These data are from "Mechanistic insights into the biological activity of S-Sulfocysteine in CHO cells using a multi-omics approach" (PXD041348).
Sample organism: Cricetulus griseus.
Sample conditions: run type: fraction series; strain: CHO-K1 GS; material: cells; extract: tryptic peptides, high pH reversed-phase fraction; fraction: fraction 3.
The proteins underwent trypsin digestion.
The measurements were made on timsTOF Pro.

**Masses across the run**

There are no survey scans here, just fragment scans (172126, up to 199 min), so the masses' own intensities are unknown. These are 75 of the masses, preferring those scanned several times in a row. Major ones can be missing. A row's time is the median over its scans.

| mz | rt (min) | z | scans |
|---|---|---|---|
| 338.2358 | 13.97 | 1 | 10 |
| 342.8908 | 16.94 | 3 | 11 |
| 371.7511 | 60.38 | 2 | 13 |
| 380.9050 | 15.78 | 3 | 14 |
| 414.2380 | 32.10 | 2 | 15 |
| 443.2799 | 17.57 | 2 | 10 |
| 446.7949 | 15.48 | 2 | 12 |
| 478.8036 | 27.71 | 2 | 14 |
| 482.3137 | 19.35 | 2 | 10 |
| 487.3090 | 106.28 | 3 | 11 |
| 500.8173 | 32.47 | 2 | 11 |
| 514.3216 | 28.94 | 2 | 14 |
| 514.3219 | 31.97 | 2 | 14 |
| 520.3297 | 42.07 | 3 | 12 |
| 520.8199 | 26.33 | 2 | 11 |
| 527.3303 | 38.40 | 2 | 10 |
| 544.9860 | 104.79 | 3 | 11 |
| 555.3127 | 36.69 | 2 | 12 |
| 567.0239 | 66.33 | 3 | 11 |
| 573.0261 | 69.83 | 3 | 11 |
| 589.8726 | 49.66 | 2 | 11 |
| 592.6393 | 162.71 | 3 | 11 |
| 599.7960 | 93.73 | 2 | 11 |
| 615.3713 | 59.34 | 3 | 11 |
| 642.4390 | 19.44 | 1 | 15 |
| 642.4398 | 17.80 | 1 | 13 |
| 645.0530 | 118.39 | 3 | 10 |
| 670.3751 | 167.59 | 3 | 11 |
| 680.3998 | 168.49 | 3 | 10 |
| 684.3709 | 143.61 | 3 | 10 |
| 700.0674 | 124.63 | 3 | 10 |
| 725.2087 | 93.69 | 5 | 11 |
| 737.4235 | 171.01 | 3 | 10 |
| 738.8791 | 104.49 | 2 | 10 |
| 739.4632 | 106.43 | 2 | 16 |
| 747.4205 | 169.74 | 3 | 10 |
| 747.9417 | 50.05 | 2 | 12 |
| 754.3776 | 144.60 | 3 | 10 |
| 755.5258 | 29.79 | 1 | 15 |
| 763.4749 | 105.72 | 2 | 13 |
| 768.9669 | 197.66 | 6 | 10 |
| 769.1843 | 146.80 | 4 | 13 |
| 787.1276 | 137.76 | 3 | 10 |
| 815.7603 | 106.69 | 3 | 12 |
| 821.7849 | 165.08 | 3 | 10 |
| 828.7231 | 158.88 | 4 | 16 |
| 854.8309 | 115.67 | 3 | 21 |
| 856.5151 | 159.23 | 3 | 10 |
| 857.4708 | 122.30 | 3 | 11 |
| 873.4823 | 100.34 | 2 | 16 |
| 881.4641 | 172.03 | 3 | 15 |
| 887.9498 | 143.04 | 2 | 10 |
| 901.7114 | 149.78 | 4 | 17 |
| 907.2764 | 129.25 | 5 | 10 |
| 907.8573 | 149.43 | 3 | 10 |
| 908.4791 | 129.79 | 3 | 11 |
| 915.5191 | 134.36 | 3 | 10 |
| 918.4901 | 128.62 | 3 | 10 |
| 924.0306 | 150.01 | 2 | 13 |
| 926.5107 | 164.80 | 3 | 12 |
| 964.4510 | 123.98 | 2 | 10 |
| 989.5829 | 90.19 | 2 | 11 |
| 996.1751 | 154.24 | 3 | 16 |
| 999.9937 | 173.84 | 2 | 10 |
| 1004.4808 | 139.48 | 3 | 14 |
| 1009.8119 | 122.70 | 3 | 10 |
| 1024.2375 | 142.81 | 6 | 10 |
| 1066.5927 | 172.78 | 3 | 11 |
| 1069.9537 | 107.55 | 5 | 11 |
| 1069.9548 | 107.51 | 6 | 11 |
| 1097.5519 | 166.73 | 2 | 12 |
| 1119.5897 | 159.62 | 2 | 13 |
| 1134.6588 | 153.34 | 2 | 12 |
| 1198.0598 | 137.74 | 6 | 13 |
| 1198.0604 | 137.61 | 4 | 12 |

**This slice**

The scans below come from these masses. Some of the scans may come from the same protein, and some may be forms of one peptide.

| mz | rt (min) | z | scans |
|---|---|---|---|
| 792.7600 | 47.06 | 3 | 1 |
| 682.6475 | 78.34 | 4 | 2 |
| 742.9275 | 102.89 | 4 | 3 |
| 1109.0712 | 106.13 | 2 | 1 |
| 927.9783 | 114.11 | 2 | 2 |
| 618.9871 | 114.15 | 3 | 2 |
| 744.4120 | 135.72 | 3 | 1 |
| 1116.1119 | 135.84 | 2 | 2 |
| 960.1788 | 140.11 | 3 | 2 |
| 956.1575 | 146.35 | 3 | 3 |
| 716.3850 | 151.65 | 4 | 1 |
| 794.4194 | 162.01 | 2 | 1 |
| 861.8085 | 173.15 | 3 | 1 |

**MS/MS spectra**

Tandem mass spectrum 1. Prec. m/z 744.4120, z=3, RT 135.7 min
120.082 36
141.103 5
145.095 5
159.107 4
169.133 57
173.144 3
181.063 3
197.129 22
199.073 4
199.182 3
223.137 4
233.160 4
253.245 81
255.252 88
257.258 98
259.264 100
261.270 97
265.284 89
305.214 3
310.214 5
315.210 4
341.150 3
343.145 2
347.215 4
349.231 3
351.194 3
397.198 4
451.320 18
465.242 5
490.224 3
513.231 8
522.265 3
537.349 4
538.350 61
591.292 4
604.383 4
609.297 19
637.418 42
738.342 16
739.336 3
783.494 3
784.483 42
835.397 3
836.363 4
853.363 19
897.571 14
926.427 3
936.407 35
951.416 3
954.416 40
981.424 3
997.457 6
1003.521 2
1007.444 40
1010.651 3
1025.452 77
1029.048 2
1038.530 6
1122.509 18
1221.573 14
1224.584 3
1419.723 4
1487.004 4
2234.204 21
Top hit: [TMTpro]-C[Carbamidomethyl]GSEDTAPVIIFVSK[TMTpro]
ID confidence: 99%
Source protein: Elongation factor-like GTPase 1 (Efl1, A0A9J7FRL8)
Explained peaks: y1 451.320; y2 538.350; y3 637.418; y4 784.483; y5 897.571; y6 1010.651; b1 465.242; b2 522.265; b3 609.297; b4 738.342; b5 853.363; b6 954.416; b7 1025.452; b8 1122.509; b9 1221.573; y3-H2O++ 310.214; b3-H2O 591.292; b6-H2O 936.407; b7-H2O 1007.444; a7 997.457; F immonium 120.082; intact tag 305.214

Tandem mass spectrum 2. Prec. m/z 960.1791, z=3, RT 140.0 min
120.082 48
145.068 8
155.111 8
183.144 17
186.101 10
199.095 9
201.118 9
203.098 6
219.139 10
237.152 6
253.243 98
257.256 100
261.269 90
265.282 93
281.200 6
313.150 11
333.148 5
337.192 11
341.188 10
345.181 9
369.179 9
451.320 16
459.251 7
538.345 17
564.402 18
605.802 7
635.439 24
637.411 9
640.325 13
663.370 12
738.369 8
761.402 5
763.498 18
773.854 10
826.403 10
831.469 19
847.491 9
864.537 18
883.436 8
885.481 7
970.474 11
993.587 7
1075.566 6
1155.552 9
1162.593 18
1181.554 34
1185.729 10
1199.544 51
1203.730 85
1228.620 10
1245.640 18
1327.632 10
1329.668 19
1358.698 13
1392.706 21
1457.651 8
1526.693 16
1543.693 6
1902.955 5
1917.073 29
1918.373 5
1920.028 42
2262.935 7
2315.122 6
Top hit: [TMTpro]-LM[Oxidation]C[Carbamidomethyl]TGSQTFESLPLETQALK[TMTpro]
ID confidence: 99%
Source protein: Elongation factor-like GTPase 1 (Efl1, A0A9J7FRL8)
Explained peaks: y1 451.320; y2 564.402; y3 635.439; y4 763.498; y5 864.537; y6 993.587; y8 1203.730; b4 826.403; b5 883.436; b6 970.474; b18 2315.122; y8-H2O 1185.729; y12-H2O++ 831.469; b8-H2O 1181.554; b10-H2O 1457.651; int PLETQA 640.325; F immonium 120.082

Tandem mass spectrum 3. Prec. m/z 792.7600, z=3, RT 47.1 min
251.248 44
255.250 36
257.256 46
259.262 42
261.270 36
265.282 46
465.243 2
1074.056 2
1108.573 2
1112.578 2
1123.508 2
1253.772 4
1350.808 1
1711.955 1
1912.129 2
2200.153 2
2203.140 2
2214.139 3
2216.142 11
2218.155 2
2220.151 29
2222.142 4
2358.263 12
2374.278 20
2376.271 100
Top hit: [TMTpro]-C[Carbamidomethyl]AEQGASDK[TMTpro]QNQK[TMTpro]
ID confidence: 90%
Source protein: Elongation factor-like GTPase 1 (Efl1, A0A9J7FRL8)
Explained peaks: y5 1253.772; y10 1711.955; b1 465.243; b8 1123.508; y6-H2O 1350.808; precursor 2376.271

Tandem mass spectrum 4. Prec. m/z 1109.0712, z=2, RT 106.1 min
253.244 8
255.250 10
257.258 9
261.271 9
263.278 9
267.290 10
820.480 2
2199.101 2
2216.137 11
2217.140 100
Top hit: [TMTpro]-SEDFQNSVWSGPAGK[TMTpro]
ID confidence: 60%
Source protein: Elongation factor-like GTPase 1 (Efl1, A0A9J7FRL8), if the peptide is right
Explained peaks: y6 820.480; precursor 2217.140

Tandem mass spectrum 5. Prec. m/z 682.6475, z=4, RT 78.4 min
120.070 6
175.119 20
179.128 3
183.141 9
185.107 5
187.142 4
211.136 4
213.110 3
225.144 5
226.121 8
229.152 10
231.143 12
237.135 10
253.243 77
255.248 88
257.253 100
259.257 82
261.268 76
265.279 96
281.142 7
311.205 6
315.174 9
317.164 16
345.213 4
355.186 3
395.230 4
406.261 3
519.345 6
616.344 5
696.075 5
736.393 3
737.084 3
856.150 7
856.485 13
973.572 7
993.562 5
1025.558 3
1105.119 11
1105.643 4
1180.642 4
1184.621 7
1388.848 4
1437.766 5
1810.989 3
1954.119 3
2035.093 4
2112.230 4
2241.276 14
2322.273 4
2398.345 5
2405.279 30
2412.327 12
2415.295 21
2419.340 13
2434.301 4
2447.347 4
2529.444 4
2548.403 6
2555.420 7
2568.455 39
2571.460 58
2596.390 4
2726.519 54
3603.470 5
Top hit: [TMTpro]-TLPQNK[TMTpro]PRPLTQEEIAQR
ID confidence: 90%
Source protein: Elongation factor-like GTPase 1 (Efl1, A0A9J7FRL8)
Explained peaks: y1 175.119; y5 616.344; y10 1184.621; y12 1437.766; y16++ 1105.119; y16+++ 737.084; b1 406.261; b2 519.345; b13 2112.230; b14 2241.276

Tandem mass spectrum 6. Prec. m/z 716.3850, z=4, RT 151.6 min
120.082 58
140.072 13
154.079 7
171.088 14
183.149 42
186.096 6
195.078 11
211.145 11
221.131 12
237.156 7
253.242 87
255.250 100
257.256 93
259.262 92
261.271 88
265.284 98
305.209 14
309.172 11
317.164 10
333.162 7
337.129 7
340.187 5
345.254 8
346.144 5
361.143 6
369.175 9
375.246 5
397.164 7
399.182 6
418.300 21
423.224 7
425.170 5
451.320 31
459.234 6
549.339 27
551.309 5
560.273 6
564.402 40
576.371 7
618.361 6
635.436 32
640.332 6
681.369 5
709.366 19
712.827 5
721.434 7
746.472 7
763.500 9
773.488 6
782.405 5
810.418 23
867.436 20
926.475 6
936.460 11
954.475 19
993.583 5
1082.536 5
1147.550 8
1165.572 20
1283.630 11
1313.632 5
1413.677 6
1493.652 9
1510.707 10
Against scan 2, this peptide measures about 16.00 Da lighter. Recurring here: scan 2's y1, y2, y3, y4 and y6. Moved by the same mass: scan 2's b5 to 867.436, b6 to 954.475.
Top hit: [TMTpro]-LMC[Carbamidomethyl]TGSQTFESLPLETQALK[TMTpro]
ID confidence: 99%
Source protein: Elongation factor-like GTPase 1 (Efl1, A0A9J7FRL8)
Explained peaks: y1 451.320; y2 564.402; y3 635.436; y4 763.500; y6 993.583; b1 418.300; b2 549.339; b3 709.366; b4 810.418; b5 867.436; b6 954.475; b7 1082.536; y4-NH3 746.472; b6-H2O 936.460; b8-H2O 1165.572; b9-NH3 1313.632; a3 681.369; a6 926.475; int PLE 340.187; int PLETQA 640.332; F immonium 120.082

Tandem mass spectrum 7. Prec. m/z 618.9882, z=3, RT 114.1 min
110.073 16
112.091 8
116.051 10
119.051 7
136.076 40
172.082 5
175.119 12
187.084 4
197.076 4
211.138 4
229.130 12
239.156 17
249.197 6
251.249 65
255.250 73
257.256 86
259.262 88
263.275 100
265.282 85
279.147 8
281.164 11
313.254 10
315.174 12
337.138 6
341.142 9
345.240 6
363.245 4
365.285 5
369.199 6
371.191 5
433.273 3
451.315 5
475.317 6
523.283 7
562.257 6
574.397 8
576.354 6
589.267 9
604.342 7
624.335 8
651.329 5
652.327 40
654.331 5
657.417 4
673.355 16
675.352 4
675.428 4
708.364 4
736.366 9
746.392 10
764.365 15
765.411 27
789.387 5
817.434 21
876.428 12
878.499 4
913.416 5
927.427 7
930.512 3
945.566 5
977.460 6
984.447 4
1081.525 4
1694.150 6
Top hit: [TMTpro]-SMELLTSSLNEGRN
ID confidence: 85%
Source protein: Elongation factor-like GTPase 1 (Efl1, A0A9J7FRL8)
Explained peaks: y5 589.267; y7 789.387; y8 876.428; y9 977.460; b2 523.283; b3 652.327; b4 765.411; b5 878.499; a3 624.335

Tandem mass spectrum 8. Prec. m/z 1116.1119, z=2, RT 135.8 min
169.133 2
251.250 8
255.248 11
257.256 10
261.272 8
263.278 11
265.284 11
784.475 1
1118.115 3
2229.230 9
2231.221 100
Top hit: [TMTpro]-C[Carbamidomethyl]GSEDTAPVIIFVSK[TMTpro]
ID confidence: 60%
Source protein: Elongation factor-like GTPase 1 (Efl1, A0A9J7FRL8), if the peptide is right
Explained peaks: y4 784.475; precursor 2231.221

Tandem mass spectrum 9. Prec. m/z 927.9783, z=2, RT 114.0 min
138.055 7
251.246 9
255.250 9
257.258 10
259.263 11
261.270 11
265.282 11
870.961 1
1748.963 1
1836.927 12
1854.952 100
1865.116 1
Top hit: [TMTpro]-SMELLTSSLNEGRN
ID confidence: 60%
Source protein: Elongation factor-like GTPase 1 (Efl1, A0A9J7FRL8), if the peptide is right
Explained peaks: precursor 1854.952

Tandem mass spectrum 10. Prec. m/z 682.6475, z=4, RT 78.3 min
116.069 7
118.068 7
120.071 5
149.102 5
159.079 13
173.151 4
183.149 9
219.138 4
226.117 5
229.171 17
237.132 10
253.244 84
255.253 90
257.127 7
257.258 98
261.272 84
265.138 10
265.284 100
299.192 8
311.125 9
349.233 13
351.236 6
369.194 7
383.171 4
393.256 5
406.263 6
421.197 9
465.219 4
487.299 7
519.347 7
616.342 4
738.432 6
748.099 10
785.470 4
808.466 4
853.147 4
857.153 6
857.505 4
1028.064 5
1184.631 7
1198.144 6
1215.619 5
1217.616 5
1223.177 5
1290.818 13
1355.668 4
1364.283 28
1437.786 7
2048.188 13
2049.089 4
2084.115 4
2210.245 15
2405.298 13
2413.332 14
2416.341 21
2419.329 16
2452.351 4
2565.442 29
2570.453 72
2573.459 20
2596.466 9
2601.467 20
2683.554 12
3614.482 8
Same precursor as scan 5 and at about the same time. Shared peaks include scan 5's b1, b2, y5, y10 and y12.
Top hit: [TMTpro]-TLPQNK[TMTpro]PRPLTQEEIAQR
ID confidence: 90%
Source protein: Elongation factor-like GTPase 1 (Efl1, A0A9J7FRL8)
Explained peaks: y4 487.299; y5 616.342; y10 1184.631; y12 1437.786; b1 406.263; b2 519.347; b6 1290.818; b15+++ 785.470

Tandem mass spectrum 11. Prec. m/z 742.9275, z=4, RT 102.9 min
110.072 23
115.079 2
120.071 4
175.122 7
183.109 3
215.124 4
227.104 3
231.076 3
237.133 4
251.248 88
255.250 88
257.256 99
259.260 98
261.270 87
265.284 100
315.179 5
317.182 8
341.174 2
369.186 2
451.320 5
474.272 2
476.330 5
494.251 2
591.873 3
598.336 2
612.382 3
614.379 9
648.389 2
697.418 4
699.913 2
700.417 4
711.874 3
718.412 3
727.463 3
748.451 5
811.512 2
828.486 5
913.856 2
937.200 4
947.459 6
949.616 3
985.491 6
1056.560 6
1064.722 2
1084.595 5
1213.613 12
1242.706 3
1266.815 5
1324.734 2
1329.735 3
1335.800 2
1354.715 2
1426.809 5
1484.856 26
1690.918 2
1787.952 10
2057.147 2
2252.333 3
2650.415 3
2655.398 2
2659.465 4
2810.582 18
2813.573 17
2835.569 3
Top hit: [TMTpro]-ETITK[TMTpro]PPK[TMTpro]VDMVNEEIGR
ID confidence: 90%
Source protein: Elongation factor-like GTPase 1 (Efl1, A0A9J7FRL8)
Explained peaks: y1 175.122; y4 474.272; y8 947.459; y12 1690.918; y13 1787.952; b3 648.389; b12 2252.333; precursor++ 1484.856
Likely also present: [TMTpro]-VAHSNDGVEWTIYK[TMTpro]/3 at m/z 743.07, with y1 451.320; b3 612.382; y2 614.379; y3 727.463; b9 1213.613; y7 1242.706

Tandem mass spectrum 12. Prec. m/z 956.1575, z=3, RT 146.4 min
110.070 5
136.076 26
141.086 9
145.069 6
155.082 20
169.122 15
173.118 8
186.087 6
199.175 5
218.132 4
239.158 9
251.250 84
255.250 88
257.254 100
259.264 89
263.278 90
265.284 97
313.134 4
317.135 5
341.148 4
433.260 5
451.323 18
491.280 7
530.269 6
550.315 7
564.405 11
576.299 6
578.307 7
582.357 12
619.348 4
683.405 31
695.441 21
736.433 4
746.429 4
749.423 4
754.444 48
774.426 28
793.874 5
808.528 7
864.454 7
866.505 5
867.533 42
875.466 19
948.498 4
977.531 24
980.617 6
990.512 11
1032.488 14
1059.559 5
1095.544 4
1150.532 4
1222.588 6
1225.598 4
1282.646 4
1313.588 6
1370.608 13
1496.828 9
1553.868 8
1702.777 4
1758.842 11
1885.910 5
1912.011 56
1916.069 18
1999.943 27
Top hit: [TMTpro]-GESPVTDC[Carbamidomethyl]YGPFSGQLIATMK[TMTpro]
ID confidence: 99%
Source protein: Elongation factor-like GTPase 1 (Efl1, A0A9J7FRL8)
Explained peaks: y1 451.323; y2 582.357; y3 683.405; y4 754.444; y5 867.533; y6 980.617; y11 1496.828; y12 1553.868; b2 491.280; b3 578.307; b5 774.426; b6 875.466; b7 990.512; b8 1150.532; b9 1313.588; b10 1370.608; b16 1999.943; y4-H2O 736.433; a3 550.315; a5 746.429; Y immonium 136.076

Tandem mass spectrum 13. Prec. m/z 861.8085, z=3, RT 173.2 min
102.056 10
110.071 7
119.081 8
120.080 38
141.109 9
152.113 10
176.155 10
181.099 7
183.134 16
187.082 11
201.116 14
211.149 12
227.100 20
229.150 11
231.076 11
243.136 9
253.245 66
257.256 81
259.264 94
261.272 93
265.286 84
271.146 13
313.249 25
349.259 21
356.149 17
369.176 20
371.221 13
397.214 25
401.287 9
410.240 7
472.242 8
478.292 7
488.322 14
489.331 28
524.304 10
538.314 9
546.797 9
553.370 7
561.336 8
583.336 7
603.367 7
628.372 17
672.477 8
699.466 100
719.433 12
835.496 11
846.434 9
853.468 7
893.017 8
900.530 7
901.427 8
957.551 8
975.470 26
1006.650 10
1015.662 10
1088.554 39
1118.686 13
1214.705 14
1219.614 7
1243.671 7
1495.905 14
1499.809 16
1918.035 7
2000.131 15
Top hit: [TMTpro]-AIPLPEEVTQILEENSDLIR
ID confidence: 90%
Source protein: Elongation factor-like GTPase 1 (Efl1, A0A9J7FRL8)
Explained peaks: y3 401.287; y7 846.434; y8 975.470; y9 1088.554; b2 489.331; b4 699.466; E immonium 102.056

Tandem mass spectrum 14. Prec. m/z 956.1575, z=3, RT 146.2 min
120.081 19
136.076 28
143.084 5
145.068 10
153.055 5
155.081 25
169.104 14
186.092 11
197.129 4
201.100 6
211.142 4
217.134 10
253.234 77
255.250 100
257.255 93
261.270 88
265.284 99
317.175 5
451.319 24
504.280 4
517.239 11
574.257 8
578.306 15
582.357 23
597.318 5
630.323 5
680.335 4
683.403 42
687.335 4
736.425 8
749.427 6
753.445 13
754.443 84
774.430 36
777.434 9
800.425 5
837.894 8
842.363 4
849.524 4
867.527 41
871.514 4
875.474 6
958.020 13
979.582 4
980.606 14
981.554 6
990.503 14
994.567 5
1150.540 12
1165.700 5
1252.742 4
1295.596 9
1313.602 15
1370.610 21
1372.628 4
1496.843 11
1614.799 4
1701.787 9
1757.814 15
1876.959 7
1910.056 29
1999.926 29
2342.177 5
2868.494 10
The same precursor as scan 12 and at about the same time. Recurring here: that scan's b16, y1, y2, y3, y4, y5, y6 and y11.
Top hit: [TMTpro]-GESPVTDC[Carbamidomethyl]YGPFSGQLIATMK[TMTpro]
ID confidence: 99%
Source protein: Elongation factor-like GTPase 1 (Efl1, A0A9J7FRL8)
Explained peaks: y1 451.319; y2 582.357; y3 683.403; y4 754.443; y5 867.527; y6 980.606; y8 1165.700; y9 1252.742; y11 1496.843; y12++ 777.434; y14 1876.959; b3 578.306; b5 774.430; b6 875.474; b7 990.503; b8 1150.540; b9 1313.602; b10 1370.610; b13 1701.787; b16 1999.926; y4-H2O 736.425; y5-H2O 849.524; b9-H2O 1295.596; int GP 155.081; int PV 197.129; int PFSGQ 517.239; int PFSGQL 630.323; F immonium 120.081; Y immonium 136.076

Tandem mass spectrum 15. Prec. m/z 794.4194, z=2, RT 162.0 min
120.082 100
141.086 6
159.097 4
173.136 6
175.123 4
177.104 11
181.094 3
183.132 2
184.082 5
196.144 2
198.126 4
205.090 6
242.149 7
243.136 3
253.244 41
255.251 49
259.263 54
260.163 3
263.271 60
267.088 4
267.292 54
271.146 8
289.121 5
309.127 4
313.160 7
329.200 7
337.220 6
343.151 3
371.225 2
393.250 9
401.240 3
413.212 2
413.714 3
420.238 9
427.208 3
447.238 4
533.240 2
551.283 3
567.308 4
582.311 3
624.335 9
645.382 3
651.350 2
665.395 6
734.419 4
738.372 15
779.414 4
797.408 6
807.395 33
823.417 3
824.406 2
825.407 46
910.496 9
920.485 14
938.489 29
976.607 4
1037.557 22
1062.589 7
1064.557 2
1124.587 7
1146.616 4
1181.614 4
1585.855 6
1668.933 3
Top hit: [TMTpro]-DFGNSIVSGFQL
ID confidence: 99%
Source protein: Elongation factor-like GTPase 1 (Efl1, A0A9J7FRL8)
Explained peaks: y2 260.163; y5 551.283; b1 420.238; b2 567.308; b3 624.335; b4 738.372; b5 825.407; b6 938.489; b7 1037.557; b8 1124.587; b9 1181.614; y2-H2O 242.149; y2-NH3 243.136; b5-H2O 807.395; b6-H2O 920.485; a5 797.408; a6 910.496; F immonium 120.082

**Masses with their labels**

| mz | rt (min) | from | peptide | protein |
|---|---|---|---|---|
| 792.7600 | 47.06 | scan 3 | [TMTpro]-C[Carbamidomethyl]AEQGASDK[TMTpro]QNQK[TMTpro] | Efl1 |
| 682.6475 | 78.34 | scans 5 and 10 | [TMTpro]-TLPQNK[TMTpro]PRPLTQEEIAQR | Efl1 |
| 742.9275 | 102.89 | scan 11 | [TMTpro]-ETITK[TMTpro]PPK[TMTpro]VDMVNEEIGR | Efl1 |
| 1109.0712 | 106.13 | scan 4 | [TMTpro]-SEDFQNSVWSGPAGK[TMTpro] (uncertain) | Efl1, if the peptide is right |
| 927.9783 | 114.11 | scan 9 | [TMTpro]-SMELLTSSLNEGRN (uncertain) | Efl1, if the peptide is right |
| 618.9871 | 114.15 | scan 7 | [TMTpro]-SMELLTSSLNEGRN | Efl1 |
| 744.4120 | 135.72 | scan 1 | [TMTpro]-C[Carbamidomethyl]GSEDTAPVIIFVSK[TMTpro] | Efl1 |
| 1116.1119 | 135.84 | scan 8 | [TMTpro]-C[Carbamidomethyl]GSEDTAPVIIFVSK[TMTpro] (uncertain) | Efl1, if the peptide is right |
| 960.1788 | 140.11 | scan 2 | [TMTpro]-LM[Oxidation]C[Carbamidomethyl]TGSQTFESLPLETQALK[TMTpro] | Efl1 |
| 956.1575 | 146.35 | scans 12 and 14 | [TMTpro]-GESPVTDC[Carbamidomethyl]YGPFSGQLIATMK[TMTpro] | Efl1 |
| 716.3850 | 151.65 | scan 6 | [TMTpro]-LMC[Carbamidomethyl]TGSQTFESLPLETQALK[TMTpro] | Efl1 |
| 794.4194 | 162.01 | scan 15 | [TMTpro]-DFGNSIVSGFQL | Efl1 |
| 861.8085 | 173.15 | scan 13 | [TMTpro]-AIPLPEEVTQILEENSDLIR | Efl1 |

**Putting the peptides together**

- Scans 1, 2, 3, 5, 6, 7, 10, 11, 12, 13, 14 and 15: 9 peptides of Elongation factor-like GTPase 1 (Efl1, A0A9J7FRL8). These scans cover residues 377-396, 402-416, 424-441, 694-711, 755-788, 864-875, 902-914 and 953-973 of its 1127 residues. Scans 4, 8 and 9 may belong here too.